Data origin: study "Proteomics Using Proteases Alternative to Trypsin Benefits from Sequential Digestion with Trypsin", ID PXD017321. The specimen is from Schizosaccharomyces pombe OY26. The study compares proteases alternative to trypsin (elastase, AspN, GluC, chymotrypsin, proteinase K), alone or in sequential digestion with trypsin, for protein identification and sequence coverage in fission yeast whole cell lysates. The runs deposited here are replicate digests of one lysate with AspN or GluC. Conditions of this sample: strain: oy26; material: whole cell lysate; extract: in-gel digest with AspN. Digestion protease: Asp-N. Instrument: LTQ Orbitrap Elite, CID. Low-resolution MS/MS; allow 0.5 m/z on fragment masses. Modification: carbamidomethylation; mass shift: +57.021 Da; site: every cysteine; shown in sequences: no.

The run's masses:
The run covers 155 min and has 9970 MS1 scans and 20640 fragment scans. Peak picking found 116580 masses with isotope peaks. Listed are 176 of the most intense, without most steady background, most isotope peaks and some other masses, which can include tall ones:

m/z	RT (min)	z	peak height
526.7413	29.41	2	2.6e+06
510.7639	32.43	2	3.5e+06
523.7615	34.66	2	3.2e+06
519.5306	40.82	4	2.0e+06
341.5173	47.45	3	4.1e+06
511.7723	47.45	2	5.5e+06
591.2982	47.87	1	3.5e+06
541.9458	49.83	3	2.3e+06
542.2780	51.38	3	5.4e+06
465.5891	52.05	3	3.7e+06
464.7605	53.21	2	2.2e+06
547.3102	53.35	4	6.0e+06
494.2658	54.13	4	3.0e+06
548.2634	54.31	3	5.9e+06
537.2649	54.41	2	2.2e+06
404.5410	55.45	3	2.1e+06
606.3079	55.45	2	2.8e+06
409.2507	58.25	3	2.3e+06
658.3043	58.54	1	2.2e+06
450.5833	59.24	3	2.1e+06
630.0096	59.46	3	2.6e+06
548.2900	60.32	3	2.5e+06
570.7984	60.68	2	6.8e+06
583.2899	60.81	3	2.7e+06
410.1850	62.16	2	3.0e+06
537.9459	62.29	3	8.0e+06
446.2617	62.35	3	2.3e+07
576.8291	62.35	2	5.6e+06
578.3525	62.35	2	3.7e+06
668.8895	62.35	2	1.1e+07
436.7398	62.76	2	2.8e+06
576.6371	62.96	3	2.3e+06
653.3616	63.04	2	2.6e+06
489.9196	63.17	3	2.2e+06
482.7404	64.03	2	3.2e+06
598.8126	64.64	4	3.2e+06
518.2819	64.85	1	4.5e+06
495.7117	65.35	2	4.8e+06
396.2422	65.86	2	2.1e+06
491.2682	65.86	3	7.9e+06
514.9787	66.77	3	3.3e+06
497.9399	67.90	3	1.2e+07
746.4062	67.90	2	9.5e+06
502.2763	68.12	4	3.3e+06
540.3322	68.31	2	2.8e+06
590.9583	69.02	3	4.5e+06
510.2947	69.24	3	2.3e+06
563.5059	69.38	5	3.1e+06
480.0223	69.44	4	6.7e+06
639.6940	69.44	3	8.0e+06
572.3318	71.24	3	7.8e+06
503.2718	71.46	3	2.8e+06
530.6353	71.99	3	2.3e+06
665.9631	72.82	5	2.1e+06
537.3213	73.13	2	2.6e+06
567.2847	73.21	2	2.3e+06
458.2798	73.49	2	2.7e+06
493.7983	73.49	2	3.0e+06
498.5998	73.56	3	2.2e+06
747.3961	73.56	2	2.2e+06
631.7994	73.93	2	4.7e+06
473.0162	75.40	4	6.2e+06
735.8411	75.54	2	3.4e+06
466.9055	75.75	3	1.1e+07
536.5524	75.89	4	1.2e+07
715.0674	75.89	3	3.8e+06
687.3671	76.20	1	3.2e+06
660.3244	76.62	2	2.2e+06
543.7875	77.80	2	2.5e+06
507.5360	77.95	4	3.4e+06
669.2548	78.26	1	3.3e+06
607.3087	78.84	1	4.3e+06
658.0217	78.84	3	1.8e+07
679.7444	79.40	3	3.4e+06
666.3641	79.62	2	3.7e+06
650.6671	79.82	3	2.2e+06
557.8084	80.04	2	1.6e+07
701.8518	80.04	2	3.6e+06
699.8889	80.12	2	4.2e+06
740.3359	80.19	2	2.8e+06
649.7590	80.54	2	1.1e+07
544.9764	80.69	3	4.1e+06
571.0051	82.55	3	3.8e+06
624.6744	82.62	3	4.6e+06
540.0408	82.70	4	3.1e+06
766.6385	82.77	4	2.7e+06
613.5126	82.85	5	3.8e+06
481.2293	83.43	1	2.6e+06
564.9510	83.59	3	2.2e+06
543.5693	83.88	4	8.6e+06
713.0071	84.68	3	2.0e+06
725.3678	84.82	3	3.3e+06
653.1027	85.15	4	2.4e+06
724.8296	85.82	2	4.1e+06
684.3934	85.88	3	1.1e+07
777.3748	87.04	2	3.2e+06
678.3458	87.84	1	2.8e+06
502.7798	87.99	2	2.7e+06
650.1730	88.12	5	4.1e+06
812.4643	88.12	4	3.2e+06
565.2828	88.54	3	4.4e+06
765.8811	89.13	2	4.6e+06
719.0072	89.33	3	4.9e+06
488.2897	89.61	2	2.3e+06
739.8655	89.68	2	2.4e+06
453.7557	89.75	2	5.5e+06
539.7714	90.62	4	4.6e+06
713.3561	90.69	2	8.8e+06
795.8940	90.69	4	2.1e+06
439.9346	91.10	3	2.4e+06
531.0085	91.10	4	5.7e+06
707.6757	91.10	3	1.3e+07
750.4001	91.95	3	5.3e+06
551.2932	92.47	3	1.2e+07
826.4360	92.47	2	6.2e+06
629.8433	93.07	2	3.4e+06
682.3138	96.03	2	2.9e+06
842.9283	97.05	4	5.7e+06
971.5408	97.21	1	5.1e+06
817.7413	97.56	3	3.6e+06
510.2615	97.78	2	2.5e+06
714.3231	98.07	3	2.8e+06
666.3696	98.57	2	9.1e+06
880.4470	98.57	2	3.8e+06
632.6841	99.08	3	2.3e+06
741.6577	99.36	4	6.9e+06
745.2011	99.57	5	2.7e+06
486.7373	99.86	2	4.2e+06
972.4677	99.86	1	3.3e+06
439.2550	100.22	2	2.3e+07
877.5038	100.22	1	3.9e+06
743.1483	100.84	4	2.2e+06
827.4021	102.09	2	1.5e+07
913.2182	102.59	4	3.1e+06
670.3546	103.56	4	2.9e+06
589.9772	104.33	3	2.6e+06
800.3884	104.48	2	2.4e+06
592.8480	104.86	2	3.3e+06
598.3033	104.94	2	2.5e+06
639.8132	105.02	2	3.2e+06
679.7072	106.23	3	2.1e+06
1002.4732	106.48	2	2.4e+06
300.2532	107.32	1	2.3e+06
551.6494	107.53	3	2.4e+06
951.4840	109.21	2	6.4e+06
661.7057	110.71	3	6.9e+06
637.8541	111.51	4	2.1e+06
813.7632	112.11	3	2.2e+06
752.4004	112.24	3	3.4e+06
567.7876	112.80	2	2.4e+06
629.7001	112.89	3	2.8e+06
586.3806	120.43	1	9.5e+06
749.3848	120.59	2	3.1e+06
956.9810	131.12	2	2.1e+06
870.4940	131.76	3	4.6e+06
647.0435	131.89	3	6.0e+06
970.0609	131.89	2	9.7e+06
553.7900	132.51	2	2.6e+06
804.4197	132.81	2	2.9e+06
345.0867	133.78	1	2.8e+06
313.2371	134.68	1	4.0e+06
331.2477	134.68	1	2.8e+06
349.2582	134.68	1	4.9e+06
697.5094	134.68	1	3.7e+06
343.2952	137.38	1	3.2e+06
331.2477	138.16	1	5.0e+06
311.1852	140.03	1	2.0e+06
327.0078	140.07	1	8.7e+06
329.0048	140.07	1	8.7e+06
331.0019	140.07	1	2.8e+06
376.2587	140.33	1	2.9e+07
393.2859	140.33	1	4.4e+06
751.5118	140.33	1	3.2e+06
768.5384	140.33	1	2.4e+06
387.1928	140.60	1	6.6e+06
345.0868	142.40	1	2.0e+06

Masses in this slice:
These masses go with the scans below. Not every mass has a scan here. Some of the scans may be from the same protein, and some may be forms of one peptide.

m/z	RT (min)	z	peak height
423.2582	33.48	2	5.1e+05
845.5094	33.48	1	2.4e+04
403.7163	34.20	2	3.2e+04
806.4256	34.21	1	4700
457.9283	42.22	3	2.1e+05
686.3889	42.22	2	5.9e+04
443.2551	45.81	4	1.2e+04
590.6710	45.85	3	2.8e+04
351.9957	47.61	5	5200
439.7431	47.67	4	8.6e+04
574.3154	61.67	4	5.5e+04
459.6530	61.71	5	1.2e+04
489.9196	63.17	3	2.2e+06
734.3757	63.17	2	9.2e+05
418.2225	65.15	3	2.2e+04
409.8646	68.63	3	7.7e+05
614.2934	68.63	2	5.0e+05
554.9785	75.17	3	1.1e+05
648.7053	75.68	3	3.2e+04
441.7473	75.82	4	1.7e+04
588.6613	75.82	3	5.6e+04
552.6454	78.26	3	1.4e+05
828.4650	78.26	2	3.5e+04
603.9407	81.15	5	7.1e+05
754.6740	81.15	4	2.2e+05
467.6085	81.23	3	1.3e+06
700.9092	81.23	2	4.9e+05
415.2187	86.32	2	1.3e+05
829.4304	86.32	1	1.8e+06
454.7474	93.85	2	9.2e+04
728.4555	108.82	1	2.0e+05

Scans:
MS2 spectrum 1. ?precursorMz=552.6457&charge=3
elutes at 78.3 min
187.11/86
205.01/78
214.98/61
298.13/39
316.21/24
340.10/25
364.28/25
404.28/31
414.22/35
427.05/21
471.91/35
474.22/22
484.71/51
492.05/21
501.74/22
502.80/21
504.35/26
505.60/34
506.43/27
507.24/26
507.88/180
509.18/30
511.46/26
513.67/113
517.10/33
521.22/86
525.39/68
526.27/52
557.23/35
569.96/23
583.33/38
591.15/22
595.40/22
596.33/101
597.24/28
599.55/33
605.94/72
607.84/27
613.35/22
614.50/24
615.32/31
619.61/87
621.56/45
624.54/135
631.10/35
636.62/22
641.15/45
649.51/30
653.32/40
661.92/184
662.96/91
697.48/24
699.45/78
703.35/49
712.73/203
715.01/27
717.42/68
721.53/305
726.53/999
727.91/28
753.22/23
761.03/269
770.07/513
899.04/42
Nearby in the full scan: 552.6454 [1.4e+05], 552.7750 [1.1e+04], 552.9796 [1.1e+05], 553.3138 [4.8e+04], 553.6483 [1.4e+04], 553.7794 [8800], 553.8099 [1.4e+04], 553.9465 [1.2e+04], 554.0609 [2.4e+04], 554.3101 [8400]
Call: DVGTKVVKDVAPLESV - very strong
Protein: Small ribosomal subunit protein eS1B (rps102, O94438)
Annotated peaks: [(726.53, "b14++"), (770.07, "b15++"), (721.53, "y14++"), (761.03, "b15-H2O++"), (712.73, "y14-H2O++ or y14-NH3++"), (661.92, "b13++"), (513.67, "b15+++"), (596.33, "b12-H2O++"), (521.22, "b10++"), (205.01, "y2"), (699.45, "b7"), (214.98, "b2"), (615.32, "y6")]

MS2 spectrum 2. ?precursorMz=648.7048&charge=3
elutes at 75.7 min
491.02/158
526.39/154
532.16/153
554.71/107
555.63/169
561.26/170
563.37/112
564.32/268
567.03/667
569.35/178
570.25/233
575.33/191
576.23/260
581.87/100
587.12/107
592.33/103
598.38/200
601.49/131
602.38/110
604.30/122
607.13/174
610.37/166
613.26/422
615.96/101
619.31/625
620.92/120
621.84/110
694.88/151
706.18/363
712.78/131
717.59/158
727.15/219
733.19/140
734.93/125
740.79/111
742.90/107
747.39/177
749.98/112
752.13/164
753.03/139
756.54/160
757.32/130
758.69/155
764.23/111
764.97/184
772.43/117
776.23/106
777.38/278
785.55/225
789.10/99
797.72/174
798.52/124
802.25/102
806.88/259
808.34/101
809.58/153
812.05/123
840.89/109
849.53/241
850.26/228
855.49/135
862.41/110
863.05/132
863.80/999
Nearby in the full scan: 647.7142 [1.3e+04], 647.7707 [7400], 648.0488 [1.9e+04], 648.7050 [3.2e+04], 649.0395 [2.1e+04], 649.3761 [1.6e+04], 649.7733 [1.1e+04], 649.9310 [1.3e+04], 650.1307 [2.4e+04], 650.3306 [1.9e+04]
Call: DKLRSLVRKWQTTIEA - weak
Protein: Small ribosomal subunit protein eS1B (rps102, O94438), if the peptide is right
Annotated peaks: [(863.80, "b14++"), (567.03, "y9++"), (619.31, "b15+++"), (706.18, "b11++"), (756.54, "b12++")]

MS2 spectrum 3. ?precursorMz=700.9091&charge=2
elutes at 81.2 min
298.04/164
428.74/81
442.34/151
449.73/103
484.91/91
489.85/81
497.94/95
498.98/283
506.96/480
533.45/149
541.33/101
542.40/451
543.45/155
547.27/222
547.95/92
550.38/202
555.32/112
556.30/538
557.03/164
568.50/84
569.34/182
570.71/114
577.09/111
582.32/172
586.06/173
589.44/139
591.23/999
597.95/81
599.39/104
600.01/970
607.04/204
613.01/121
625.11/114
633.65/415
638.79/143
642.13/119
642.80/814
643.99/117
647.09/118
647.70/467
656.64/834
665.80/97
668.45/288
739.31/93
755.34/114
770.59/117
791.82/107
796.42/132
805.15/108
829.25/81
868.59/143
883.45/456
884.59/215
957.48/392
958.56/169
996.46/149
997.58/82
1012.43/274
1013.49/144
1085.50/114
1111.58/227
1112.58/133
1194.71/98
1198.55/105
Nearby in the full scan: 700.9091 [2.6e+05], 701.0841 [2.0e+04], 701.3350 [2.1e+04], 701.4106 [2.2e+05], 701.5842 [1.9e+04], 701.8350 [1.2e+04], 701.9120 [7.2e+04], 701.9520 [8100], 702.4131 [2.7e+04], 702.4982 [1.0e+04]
Call: DSLKGRILEVSLA - very strong
Protein: Small ribosomal subunit protein eS1B (rps102, O94438) (or a close relative)
Annotated peaks: [(600.01, "y11++ or b11++"), (656.64, "b12++"), (556.30, "b10++"), (506.96, "b9++"), (883.45, "b8"), (957.48, "y9"), (1012.43, "b9"), (1111.58, "b10"), (884.59, "b8 M+1"), (958.56, "y9 M+1"), (298.04, "b3-H2O"), (1013.49, "b9 M+1"), (1112.58, "b10 M+1"), (1085.50, "y10"), (1198.55, "b11 or y11")]

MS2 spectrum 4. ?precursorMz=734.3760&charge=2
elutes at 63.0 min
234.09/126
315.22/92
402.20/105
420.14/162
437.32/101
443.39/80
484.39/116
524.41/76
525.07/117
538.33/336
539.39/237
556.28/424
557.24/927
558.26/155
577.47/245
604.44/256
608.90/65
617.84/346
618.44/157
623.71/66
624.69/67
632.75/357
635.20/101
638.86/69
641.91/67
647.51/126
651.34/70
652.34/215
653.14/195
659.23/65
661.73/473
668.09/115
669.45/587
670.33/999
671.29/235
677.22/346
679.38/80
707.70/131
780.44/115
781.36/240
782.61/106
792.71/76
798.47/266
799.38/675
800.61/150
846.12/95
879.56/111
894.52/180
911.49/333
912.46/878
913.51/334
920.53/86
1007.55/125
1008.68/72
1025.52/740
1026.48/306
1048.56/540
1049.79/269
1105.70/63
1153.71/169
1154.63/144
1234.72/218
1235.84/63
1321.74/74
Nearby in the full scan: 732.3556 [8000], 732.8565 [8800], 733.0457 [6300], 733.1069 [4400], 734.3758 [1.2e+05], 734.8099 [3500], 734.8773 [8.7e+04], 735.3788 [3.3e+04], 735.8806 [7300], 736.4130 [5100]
Call: DAQKLLELHGESQ - very strong
Protein: Small ribosomal subunit protein eS1B (rps102, O94438) (or a close relative)
Annotated peaks: [(670.33, "y6"), (557.24, "y5"), (912.46, "y8"), (1025.52, "y9"), (799.38, "y7"), (669.45, "b6"), (1048.56, "b9"), (556.28, "b5"), (617.84, "b11++"), (677.22, "y12++"), (538.33, "b5-H2O"), (913.51, "y8 M+1"), (911.49, "b8"), (1026.48, "y9 M+1"), (798.47, "b7"), (577.47, "y10++"), (781.36, "y7-H2O or b7-NH3"), (671.29, "y6 M+1"), (1234.72, "b11"), (652.34, "b6-NH3 or y6-H2O"), (894.52, "b8-NH3"), (1153.71, "y10"), (420.14, "y4"), (558.26, "y5 M+1"), (1154.63, "y10 M+1"), (234.09, "y2"), (1007.55, "y9-H2O"), (780.44, "b7-H2O"), (402.20, "y4-H2O"), (315.22, "b3"), (443.39, "b4"), (1321.74, "b12"), (1008.68, "y9-H2O M+1"), (651.34, "b6-H2O"), (1105.70, "b10"), (1235.84, "b11 M+1")]

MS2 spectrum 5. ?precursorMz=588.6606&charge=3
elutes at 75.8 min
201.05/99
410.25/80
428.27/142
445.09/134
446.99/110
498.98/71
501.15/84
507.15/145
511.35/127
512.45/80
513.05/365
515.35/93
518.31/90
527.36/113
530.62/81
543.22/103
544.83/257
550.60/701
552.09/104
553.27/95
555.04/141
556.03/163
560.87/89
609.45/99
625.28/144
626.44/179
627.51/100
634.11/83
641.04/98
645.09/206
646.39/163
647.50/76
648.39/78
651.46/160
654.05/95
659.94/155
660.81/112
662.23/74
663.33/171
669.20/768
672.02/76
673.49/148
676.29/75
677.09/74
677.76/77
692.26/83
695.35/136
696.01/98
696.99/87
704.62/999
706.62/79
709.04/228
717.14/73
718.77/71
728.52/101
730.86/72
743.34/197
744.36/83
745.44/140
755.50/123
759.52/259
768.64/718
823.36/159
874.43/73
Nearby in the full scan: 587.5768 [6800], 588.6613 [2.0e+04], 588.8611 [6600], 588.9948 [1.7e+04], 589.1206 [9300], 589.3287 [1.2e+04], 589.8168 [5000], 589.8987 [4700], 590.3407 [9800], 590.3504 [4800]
Call: DIKAPAFFEVKNVGKT - very strong
Protein: Small ribosomal subunit protein eS1B (rps102, O94438) (or a close relative)
Annotated peaks: [(704.62, "y13++"), (669.20, "y12++"), (768.64, "y14++"), (550.60, "y15+++"), (513.05, "y14+++"), (743.34, "b7"), (646.39, "y6"), (428.27, "b4"), (745.44, "y7"), (511.35, "y9++"), (201.05, "a2"), (518.31, "y5"), (744.36, "b7 M+1"), (410.25, "b4-H2O"), (672.02, "b12-H2O++"), (647.50, "y6 M+1"), (874.43, "y8")]

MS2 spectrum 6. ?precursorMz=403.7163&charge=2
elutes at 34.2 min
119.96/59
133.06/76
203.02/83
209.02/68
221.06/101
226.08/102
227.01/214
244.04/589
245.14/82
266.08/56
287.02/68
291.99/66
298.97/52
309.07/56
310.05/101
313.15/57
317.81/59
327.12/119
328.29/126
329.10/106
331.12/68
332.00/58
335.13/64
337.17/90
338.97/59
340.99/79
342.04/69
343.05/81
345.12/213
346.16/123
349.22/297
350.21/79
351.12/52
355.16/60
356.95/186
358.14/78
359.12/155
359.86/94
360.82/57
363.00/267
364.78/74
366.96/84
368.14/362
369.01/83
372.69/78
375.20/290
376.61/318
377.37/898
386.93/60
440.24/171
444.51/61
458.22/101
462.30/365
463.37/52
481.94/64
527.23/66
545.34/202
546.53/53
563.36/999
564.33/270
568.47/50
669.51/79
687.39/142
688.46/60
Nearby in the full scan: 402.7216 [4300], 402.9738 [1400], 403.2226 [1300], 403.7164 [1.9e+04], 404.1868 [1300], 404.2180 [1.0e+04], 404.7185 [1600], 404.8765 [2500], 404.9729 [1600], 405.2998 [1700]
Call: DQTIKTT - very strong
Protein: Small ribosomal subunit protein eS1B (rps102, O94438)
Annotated peaks: [(563.36, "y5"), (244.04, "b2"), (462.30, "y4"), (349.22, "y3"), (564.33, "y5 M+1"), (227.01, "b2-NH3"), (345.12, "b3"), (545.34, "y5-H2O"), (440.24, "b4-H2O"), (687.39, "b6"), (327.12, "b3-H2O"), (226.08, "b2-H2O"), (221.06, "y2"), (458.22, "b4"), (350.21, "y3 M+1"), (331.12, "y3-H2O"), (688.46, "b6 M+1"), (546.53, "y5-H2O M+1"), (463.37, "y4 M+1")]

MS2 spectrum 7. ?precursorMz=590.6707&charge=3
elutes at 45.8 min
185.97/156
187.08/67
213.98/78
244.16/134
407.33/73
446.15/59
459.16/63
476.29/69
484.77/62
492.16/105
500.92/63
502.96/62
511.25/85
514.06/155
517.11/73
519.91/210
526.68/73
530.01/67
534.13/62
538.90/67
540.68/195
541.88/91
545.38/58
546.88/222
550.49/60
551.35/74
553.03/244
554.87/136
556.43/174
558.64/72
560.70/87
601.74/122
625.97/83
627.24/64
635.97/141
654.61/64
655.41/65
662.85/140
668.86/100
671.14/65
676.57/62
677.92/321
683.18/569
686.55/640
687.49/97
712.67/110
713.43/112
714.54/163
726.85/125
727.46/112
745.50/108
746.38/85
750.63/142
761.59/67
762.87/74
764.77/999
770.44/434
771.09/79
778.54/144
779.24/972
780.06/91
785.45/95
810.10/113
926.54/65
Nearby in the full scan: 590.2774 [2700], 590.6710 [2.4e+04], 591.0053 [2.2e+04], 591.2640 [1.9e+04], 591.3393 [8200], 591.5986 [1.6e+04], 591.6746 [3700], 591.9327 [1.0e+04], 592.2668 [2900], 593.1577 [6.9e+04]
Call: NVGKTLVNRTAGLKNAN - very strong
Protein: Small ribosomal subunit protein eS1B (rps102, O94438) (or a close relative)
Annotated peaks: [(779.24, "y15++"), (686.55, "y13++"), (553.03, "y16+++"), (546.88, "b16+++ or y16-H2O+++"), (519.91, "y15+++"), (750.63, "y14++"), (635.97, "y12++"), (662.85, "b13++"), (726.85, "b14++"), (492.16, "b9++"), (213.98, "b2"), (530.01, "y10++"), (926.54, "y9-H2O"), (446.15, "y4")]

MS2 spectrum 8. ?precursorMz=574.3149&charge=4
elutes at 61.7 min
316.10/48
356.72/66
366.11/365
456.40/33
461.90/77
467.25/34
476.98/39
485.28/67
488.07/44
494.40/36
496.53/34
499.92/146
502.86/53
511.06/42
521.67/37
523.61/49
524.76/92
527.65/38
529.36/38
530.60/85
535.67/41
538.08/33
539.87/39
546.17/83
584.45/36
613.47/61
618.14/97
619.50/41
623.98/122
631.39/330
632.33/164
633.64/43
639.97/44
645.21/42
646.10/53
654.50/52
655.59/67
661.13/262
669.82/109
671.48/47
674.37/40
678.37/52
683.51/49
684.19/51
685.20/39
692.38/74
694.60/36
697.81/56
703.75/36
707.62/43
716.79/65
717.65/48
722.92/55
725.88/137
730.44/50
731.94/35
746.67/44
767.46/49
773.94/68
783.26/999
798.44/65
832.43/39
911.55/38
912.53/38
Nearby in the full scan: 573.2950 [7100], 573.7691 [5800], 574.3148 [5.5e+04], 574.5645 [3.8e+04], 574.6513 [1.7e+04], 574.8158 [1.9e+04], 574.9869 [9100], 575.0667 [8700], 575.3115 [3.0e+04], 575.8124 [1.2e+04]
Call: DAQKLLELHGESQDVGTKVVK - very strong
Protein: Small ribosomal subunit protein eS1B (rps102, O94438)
Annotated peaks: [(783.26, "b14++"), (366.11, "y7++"), (631.39, "y6"), (661.13, "y18+++ or b12++"), (632.33, "y6 M+1"), (499.92, "y14+++"), (623.98, "y12++"), (618.14, "b11++ or y17+++"), (524.76, "b9++"), (530.60, "y10++"), (798.44, "b7"), (730.44, "y7")]

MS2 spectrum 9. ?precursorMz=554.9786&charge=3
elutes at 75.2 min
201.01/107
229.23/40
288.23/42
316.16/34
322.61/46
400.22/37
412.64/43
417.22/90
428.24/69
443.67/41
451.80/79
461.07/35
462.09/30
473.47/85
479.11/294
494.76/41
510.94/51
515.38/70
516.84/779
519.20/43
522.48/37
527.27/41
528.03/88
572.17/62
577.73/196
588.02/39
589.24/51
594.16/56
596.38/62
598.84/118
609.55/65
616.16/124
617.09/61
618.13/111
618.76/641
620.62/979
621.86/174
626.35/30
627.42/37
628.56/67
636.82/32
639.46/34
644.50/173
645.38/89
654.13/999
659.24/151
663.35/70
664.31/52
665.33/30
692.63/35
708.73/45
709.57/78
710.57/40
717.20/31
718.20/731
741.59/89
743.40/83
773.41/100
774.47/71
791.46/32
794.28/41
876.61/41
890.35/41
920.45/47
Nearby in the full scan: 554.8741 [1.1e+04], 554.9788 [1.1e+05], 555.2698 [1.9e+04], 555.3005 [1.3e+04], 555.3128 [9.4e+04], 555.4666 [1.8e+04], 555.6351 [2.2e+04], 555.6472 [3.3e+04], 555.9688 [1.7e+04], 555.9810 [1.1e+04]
Relative to scan 5, this peptide measures about 101.05 Da lighter. Recurring here: that scan's b4 and b7. Shifted by that mass, divided by the ion's charge: that scan's y5 to 417.22 (y4 here), y7 to 644.50 (y6 here), y8 to 773.41 (y7 here), y12++ to 618.76 (y11++ here), y13++ to 654.13 (y12++ here).
Call: DIKAPAFFEVKNVGK - very strong
Protein: Small ribosomal subunit protein eS1B (rps102, O94438) (or a close relative)
Annotated peaks: [(654.13, "y12++"), (516.84, "y14+++"), (718.20, "y13++"), (618.76, "y11++"), (479.11, "y13+++"), (644.50, "y6"), (201.01, "a2"), (773.41, "y7"), (417.22, "y4"), (645.38, "y6 M+1"), (743.40, "b7"), (428.24, "b4"), (596.38, "b6"), (920.45, "y8"), (890.35, "b8"), (229.23, "b2")]

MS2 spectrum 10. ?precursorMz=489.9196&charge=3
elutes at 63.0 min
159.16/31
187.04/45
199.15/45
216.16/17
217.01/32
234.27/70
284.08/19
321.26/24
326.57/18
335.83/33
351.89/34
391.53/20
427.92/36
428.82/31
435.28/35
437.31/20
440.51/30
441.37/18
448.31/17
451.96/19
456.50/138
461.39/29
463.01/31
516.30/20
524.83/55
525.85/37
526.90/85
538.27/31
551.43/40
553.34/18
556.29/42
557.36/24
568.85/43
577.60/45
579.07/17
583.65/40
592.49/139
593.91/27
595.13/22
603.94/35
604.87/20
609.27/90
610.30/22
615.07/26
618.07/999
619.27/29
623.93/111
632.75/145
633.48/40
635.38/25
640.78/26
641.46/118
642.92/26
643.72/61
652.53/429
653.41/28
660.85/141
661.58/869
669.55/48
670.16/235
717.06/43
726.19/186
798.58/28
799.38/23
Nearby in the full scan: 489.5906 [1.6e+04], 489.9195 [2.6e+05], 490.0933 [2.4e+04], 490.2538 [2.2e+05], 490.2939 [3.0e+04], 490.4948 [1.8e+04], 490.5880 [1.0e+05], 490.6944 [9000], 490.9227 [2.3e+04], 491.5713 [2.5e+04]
Same neutral mass as scan 4, in a different charge state and at about the same time. Recurring here: scan 4's b5, b11++ and y6.
Call: DAQKLLELHGESQ - very strong
Protein: Small ribosomal subunit protein eS1B (rps102, O94438) (or a close relative)
Annotated peaks: [(618.07, "b11++"), (661.58, "b12++"), (652.53, "b12-H2O++"), (670.16, "y6"), (632.75, "y11-H2O++ or y11-NH3++"), (456.50, "b8++"), (641.46, "y11++"), (609.27, "b11-NH3++ or b11-H2O++"), (524.83, "b9++"), (187.04, "b2"), (556.29, "b5"), (538.27, "b5-H2O"), (159.16, "a2")]

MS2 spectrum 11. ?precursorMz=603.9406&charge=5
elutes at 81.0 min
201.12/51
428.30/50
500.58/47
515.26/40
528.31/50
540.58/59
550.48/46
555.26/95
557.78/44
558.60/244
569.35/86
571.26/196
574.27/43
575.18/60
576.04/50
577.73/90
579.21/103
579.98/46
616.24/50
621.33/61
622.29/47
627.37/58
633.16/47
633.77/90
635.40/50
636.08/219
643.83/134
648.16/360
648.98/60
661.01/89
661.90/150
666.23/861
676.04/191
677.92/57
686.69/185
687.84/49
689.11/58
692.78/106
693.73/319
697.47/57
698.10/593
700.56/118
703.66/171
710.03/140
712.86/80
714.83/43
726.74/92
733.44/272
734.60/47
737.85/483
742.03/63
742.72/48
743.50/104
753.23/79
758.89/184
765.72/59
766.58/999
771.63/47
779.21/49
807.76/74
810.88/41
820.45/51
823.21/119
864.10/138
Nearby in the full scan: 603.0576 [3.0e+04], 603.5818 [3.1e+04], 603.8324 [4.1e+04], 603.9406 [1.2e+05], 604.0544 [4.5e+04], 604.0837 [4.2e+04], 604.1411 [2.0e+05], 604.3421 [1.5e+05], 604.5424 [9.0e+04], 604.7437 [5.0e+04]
Call: DIKAPAFFEVKNVGKTLVNRTAGLKNAN - strong
Protein: Small ribosomal subunit protein eS1B (rps102, O94438) (or a close relative)
Annotated peaks: [(636.08, "y12++"), (686.69, "y13++"), (758.89, "b14++"), (823.21, "b15++"), (743.50, "b7"), (579.21, "b6-NH3 or y11++"), (633.77, "y18+++"), (201.12, "a2"), (616.24, "y6")]

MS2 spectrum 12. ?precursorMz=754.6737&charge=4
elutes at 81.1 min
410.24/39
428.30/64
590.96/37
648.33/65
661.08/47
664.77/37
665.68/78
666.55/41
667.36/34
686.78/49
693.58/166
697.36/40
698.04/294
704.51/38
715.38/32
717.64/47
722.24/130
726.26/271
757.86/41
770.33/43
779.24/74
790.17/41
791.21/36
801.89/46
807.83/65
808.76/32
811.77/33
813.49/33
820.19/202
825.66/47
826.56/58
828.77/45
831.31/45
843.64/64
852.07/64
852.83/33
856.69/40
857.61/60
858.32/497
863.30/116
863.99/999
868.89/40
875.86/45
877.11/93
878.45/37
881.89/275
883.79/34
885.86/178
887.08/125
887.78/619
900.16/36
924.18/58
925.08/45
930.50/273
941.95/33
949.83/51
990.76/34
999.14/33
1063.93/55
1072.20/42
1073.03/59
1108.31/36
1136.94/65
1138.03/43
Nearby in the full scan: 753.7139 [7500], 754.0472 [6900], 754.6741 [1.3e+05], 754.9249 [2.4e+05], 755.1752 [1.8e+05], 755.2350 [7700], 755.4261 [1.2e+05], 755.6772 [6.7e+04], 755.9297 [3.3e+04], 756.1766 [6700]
Call: DIKAPAFFEVKNVGKTLVNRTAGLKNAN - very strong
Protein: Small ribosomal subunit protein eS1B (rps102, O94438) (or a close relative)
Annotated peaks: [(930.50, "b17++"), (726.26, "b7-NH3"), (885.86, "y17++"), (410.24, "b4-H2O"), (999.14, "y19++")]

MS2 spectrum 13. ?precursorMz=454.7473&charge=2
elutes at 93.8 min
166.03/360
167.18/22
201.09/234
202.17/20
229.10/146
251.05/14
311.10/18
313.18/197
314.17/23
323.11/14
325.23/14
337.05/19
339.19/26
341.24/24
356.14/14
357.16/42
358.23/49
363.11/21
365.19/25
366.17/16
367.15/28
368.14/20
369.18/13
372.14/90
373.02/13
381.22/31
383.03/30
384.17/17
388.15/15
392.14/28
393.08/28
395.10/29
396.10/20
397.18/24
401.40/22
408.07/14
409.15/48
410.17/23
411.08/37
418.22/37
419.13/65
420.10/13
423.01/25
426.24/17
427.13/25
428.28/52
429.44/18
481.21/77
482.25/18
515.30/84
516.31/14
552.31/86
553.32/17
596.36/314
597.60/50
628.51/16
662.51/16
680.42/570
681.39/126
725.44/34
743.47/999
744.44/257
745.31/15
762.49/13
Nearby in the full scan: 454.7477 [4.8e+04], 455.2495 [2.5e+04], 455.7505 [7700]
Compared with scan 9, this peptide measures about 754.43 Da lighter. Shared peaks include scan 9's b2, b4, b6 and b7. Moved by the same mass: scan 9's y8 to 166.03 (y1 here).
Call: DIKAPAFF - very strong
Protein: Small ribosomal subunit protein eS1B (rps102, O94438) (or a close relative)
Annotated peaks: [(743.47, "b7"), (680.42, "y6"), (166.03, "y1"), (596.36, "b6"), (744.44, "b7 M+1"), (201.09, "a2"), (313.18, "y2"), (229.10, "b2"), (681.39, "y6 M+1"), (372.14, "b7++"), (552.31, "y5"), (481.21, "y4"), (428.28, "b4"), (357.16, "b3"), (725.44, "b7-H2O"), (339.19, "b3-H2O"), (482.25, "y4 M+1"), (429.44, "b4 M+1"), (553.32, "y5 M+1")]

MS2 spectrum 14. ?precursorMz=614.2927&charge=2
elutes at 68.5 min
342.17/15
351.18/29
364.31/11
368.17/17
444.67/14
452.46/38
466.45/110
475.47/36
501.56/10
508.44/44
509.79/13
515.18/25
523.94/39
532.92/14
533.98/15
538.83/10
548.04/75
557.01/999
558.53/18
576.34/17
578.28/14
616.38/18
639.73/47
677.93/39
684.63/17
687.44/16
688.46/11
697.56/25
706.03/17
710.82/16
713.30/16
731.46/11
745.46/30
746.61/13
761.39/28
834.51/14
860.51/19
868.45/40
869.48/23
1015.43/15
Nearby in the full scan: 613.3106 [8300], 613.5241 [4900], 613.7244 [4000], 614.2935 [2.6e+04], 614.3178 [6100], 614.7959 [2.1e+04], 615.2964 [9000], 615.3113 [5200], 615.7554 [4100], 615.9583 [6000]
Call: DPFSRKEWY - very strong
Protein: Small ribosomal subunit protein eS1B (rps102, O94438)
Annotated peaks: [(557.01, "y8++"), (508.44, "y7++"), (868.45, "y6"), (523.94, "b8++"), (351.18, "y2-NH3"), (869.48, "y6 M+1")]

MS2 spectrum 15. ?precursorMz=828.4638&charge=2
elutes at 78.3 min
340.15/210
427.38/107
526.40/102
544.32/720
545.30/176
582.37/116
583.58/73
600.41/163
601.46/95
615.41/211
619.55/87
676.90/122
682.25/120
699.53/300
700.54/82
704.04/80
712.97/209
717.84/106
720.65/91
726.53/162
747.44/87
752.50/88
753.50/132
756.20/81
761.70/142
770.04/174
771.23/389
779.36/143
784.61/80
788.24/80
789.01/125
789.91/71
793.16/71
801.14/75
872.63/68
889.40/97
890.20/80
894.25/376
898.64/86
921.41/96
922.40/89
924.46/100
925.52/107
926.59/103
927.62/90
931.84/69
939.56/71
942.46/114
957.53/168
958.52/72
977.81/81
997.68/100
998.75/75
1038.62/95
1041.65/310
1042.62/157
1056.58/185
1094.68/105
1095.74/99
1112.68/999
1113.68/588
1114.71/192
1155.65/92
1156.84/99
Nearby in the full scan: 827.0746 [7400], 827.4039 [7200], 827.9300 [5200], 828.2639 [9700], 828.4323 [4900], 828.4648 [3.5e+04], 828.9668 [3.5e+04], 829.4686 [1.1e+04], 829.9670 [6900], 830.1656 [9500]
Call: DVGTKVVKDVAPLESV - very strong
Protein: Small ribosomal subunit protein eS1B (rps102, O94438)
Annotated peaks: [(1112.68, "b11"), (544.32, "y5"), (1113.68, "b11 M+1"), (771.23, "y15++"), (1041.65, "b10"), (699.53, "b7"), (615.41, "y6"), (1056.58, "y10"), (545.30, "y5 M+1"), (957.53, "y9"), (600.41, "b6"), (1042.62, "b10 M+1"), (582.37, "b6-H2O"), (925.52, "b9-NH3"), (1094.68, "b11-H2O"), (924.46, "b9-H2O"), (1038.62, "y10-H2O"), (1155.65, "y11"), (700.54, "b7 M+1"), (958.52, "y9 M+1"), (939.56, "y9-H2O")]

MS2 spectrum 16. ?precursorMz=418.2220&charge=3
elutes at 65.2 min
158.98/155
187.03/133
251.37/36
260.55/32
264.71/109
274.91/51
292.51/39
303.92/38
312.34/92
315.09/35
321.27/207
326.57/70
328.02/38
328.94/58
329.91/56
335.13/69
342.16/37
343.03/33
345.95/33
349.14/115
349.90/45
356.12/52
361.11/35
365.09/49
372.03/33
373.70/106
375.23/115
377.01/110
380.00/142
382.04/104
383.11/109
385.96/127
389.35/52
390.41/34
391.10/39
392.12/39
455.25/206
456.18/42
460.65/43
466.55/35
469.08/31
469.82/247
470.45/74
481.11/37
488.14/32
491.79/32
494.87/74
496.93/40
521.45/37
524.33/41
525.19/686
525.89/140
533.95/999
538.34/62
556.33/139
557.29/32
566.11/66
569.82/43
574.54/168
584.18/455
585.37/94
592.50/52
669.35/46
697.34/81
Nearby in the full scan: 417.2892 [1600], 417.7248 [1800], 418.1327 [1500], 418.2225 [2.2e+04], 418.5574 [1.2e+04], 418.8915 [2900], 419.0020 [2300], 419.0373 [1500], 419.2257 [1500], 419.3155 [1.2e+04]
Against scan 10, this peptide measures about 215.09 Da lighter. Shared peaks include that scan's b2, b5 and b9++. Moved by the same mass, divided by the ion's charge: that scan's y6 to 455.25 (y4 here), y11++ to 533.95 (y9++ here).
Call: DAQKLLELHGE - very strong
Protein: Small ribosomal subunit protein eS1B (rps102, O94438) (or a close relative)
Annotated peaks: [(533.95, "y9++"), (525.19, "b9++"), (584.18, "y5"), (469.82, "y8++"), (455.25, "y4"), (158.98, "a2"), (380.00, "y10+++"), (556.33, "b5"), (187.03, "b2"), (349.14, "y6++"), (585.37, "y5 M+1"), (697.34, "y6"), (669.35, "b6"), (342.16, "y3"), (315.09, "b3"), (557.29, "b5 M+1")]

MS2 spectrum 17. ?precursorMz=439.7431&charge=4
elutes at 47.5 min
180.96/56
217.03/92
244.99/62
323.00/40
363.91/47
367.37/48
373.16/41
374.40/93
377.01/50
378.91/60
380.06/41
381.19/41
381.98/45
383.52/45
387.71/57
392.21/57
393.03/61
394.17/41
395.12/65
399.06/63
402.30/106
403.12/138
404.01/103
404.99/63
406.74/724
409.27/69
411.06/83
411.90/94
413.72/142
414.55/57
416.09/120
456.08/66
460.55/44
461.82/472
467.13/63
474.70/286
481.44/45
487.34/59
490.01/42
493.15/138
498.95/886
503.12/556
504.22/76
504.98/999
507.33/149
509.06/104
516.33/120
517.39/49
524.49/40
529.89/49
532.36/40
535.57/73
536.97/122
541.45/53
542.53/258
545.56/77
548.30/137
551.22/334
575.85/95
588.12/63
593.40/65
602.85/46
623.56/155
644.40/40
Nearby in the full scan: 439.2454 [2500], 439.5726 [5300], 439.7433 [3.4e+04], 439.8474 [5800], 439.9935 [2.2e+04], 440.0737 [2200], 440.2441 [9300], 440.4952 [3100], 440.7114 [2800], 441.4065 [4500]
Call: DEEHAFRKVKLRVE - very strong
Protein: Small ribosomal subunit protein eS1B (rps102, O94438)
Annotated peaks: [(504.98, "y12+++"), (461.82, "y11+++"), (623.56, "y10++"), (507.33, "b8++"), (403.12, "y3"), (493.15, "b4-H2O"), (416.09, "y10+++"), (516.33, "y4"), (217.03, "a2"), (517.39, "y4 M+1"), (644.40, "y5")]

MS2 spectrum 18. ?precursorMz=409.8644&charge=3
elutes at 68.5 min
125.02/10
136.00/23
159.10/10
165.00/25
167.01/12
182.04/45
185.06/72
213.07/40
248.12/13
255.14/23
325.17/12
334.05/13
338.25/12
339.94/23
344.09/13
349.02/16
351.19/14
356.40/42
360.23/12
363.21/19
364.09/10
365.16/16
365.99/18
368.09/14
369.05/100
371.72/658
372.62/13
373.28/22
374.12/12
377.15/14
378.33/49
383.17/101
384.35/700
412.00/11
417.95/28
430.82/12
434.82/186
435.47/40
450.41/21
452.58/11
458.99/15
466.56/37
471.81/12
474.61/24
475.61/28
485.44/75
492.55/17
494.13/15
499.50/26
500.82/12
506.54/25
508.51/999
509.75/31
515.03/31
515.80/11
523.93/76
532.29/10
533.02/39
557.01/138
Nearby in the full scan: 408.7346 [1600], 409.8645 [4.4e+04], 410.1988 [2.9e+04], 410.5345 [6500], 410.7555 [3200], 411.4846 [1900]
The same neutral mass as scan 14, in a different charge state and at about the same time. Shared peaks include scan 14's b8++, y7++ and y8++.
Call: DPFSRKEWY - very strong
Protein: Small ribosomal subunit protein eS1B (rps102, O94438)
Annotated peaks: [(508.51, "y7++"), (371.72, "y8+++"), (434.82, "y6++"), (557.01, "y8++"), (523.93, "b8++"), (185.06, "a2"), (182.04, "y1"), (213.07, "b2"), (136.00, "Y immonium")]

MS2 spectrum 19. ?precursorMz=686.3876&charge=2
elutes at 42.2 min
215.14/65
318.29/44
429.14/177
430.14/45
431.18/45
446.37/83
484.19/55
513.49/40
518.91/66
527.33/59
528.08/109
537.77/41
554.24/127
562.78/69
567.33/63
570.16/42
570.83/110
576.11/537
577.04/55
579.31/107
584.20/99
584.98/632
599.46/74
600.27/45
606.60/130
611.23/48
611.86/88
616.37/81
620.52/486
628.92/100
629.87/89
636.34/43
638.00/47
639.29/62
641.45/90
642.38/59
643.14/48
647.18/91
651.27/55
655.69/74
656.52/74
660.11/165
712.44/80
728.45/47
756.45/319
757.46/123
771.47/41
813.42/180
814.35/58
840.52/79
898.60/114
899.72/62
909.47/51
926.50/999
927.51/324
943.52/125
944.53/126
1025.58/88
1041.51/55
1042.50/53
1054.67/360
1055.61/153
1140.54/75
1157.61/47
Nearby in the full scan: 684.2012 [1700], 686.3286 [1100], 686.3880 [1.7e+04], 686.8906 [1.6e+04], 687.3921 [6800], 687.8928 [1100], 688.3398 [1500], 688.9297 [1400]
Call: TLVNRTAGLKNAN - very strong
Protein: Small ribosomal subunit protein eS1B (rps102, O94438) (or a close relative)
Annotated peaks: [(926.50, "b9"), (584.98, "b11++"), (620.52, "b12++"), (1054.67, "b10"), (927.51, "b9 M+1"), (756.45, "b7"), (813.42, "b8"), (429.14, "y4-NH3"), (1055.61, "b10 M+1"), (944.53, "y9"), (757.46, "b7 M+1"), (528.08, "b10++"), (579.31, "y11++"), (584.20, "b5"), (446.37, "y4"), (616.37, "y6"), (215.14, "b2"), (567.33, "b5-NH3"), (814.35, "b8 M+1"), (1041.51, "y10-NH3"), (909.47, "b9-NH3"), (1157.61, "y11"), (728.45, "a7"), (430.14, "y4-NH3 M+1"), (771.47, "y8-NH3")]

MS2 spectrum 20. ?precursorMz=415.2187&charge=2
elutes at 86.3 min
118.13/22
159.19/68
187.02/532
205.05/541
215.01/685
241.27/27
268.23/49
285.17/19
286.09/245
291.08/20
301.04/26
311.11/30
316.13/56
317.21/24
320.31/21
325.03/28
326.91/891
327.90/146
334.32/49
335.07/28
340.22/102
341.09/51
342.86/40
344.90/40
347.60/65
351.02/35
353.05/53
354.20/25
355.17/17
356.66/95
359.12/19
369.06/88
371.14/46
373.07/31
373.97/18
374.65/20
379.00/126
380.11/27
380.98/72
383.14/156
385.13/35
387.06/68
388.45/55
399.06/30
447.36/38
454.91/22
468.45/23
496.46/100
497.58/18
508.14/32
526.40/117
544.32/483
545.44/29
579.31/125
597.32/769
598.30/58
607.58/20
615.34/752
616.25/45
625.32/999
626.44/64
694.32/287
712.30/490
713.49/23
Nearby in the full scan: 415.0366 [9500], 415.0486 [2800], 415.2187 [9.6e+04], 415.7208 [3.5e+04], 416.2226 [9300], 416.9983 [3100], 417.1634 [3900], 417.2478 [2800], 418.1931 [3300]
Relative to scan 15, this peptide measures about 826.49 Da lighter. The peaks in common include scan 15's y5 and y6. Moved by the same mass: scan 15's b10 to 215.01 (b2 here), b11 to 286.09 (b3 here).
Call: DVAPLESV - very strong
Protein: Small ribosomal subunit protein eS1B (rps102, O94438) (or a close relative)
Annotated peaks: [(625.32, "b6"), (615.34, "y6"), (215.01, "b2"), (205.05, "y2"), (187.02, "a2"), (712.30, "b7"), (544.32, "y5"), (694.32, "b7-H2O"), (286.09, "b3"), (383.14, "b4"), (626.44, "b6 M+1"), (316.13, "y3-H2O"), (616.25, "y6 M+1"), (545.44, "y5 M+1"), (713.49, "b7 M+1"), (118.13, "y1")]

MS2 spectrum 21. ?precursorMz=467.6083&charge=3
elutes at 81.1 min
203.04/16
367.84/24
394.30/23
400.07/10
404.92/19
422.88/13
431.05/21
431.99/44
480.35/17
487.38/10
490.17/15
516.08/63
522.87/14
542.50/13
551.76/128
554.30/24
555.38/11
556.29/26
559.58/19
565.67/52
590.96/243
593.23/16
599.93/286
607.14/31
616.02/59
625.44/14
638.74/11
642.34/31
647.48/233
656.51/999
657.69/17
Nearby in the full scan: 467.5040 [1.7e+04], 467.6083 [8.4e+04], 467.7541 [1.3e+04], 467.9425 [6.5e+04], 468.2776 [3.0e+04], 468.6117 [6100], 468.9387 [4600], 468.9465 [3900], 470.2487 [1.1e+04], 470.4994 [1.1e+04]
Call: DSLKGRILEVSLA - strong
Protein: Small ribosomal subunit protein eS1B (rps102, O94438) (or a close relative)
Annotated peaks: [(656.51, "b12++"), (599.93, "b11++ or y11++"), (590.96, "b11-H2O++ or y11-H2O++"), (647.48, "b12-H2O++"), (556.29, "b10++")]

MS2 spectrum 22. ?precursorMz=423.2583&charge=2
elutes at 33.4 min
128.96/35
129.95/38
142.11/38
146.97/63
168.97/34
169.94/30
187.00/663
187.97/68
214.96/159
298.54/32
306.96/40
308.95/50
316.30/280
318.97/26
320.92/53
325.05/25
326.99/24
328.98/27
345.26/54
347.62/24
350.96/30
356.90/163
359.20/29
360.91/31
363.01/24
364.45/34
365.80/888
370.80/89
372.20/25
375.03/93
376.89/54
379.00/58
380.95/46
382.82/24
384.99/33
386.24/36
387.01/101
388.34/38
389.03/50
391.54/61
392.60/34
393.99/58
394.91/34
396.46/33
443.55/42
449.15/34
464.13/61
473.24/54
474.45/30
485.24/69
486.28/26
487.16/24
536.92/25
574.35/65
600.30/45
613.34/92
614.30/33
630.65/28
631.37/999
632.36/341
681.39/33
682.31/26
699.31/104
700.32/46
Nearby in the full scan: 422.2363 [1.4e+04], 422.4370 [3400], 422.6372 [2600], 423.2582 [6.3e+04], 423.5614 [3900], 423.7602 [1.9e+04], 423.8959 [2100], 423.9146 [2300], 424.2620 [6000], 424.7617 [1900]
Relative to scan 15, this peptide measures about 810.41 Da lighter. Shared peaks include scan 15's b6 and b7. Moved by the same mass, divided by the ion's charge: that scan's y9 to 146.97 (y1 here), y11 to 345.26 (y3 here), y15++ to 365.80 (y7++ here).
Call: DVGTKVVK - very strong
Protein: Small ribosomal subunit protein eS1B (rps102, O94438)
Annotated peaks: [(631.37, "y6"), (365.80, "y7++"), (187.00, "a2"), (632.36, "y6 M+1"), (316.30, "y6++"), (356.90, "y7-H2O++"), (214.96, "b2"), (699.31, "b7"), (613.34, "y6-H2O"), (574.35, "y5"), (146.97, "y1"), (345.26, "y3"), (700.32, "b7 M+1"), (600.30, "b6"), (681.39, "b7-H2O")]

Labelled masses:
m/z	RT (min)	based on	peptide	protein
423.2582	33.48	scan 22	DVGTKVVK	rps102
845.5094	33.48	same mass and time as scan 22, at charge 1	DVGTKVVK	rps102
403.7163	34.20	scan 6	DQTIKTT	rps102
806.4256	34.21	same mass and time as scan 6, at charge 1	DQTIKTT	rps102
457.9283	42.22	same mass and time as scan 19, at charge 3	TLVNRTAGLKNAN	rps102 (or a close relative)
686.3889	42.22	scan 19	TLVNRTAGLKNAN	rps102 (or a close relative)
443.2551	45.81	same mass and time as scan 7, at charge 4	NVGKTLVNRTAGLKNAN	rps102 (or a close relative)
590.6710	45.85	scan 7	NVGKTLVNRTAGLKNAN	rps102 (or a close relative)
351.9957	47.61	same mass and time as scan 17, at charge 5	DEEHAFRKVKLRVE	rps102
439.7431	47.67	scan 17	DEEHAFRKVKLRVE	rps102
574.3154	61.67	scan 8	DAQKLLELHGESQDVGTKVVK	rps102
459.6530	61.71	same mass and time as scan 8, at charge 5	DAQKLLELHGESQDVGTKVVK	rps102
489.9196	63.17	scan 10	DAQKLLELHGESQ	rps102 (or a close relative)
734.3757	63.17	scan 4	DAQKLLELHGESQ	rps102 (or a close relative)
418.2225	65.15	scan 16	DAQKLLELHGE	rps102 (or a close relative)
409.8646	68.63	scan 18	DPFSRKEWY	rps102
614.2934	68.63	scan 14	DPFSRKEWY	rps102
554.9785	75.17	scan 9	DIKAPAFFEVKNVGK	rps102 (or a close relative)
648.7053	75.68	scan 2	DKLRSLVRKWQTTIEA (uncertain)	rps102, if the peptide is right
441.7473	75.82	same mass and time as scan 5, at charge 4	DIKAPAFFEVKNVGKT	rps102 (or a close relative)
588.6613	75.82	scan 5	DIKAPAFFEVKNVGKT	rps102 (or a close relative)
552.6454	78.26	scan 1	DVGTKVVKDVAPLESV	rps102
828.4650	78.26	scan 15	DVGTKVVKDVAPLESV	rps102
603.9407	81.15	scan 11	DIKAPAFFEVKNVGKTLVNRTAGLKNAN	rps102 (or a close relative)
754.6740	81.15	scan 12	DIKAPAFFEVKNVGKTLVNRTAGLKNAN	rps102 (or a close relative)
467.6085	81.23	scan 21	DSLKGRILEVSLA	rps102 (or a close relative)
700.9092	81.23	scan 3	DSLKGRILEVSLA	rps102 (or a close relative)
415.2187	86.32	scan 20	DVAPLESV	rps102 (or a close relative)
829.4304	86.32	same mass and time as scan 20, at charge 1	DVAPLESV	rps102 (or a close relative)
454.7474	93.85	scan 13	DIKAPAFF	rps102 (or a close relative)
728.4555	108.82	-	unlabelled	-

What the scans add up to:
- Scans 1, 3, 4, 5, 6, 7, 8, 9, 10, 11, 12, 13, 14, 15, 16, 17, 18, 19, 20, 21 and 22: 16 peptides of Small ribosomal subunit protein eS1B (rps102, O94438). These scans cover residues 22-71, 76-89, 124-130 and 224-252 of its 252 residues. 10 of the peptides could also come from a close relative. Scan 2 may belong here too.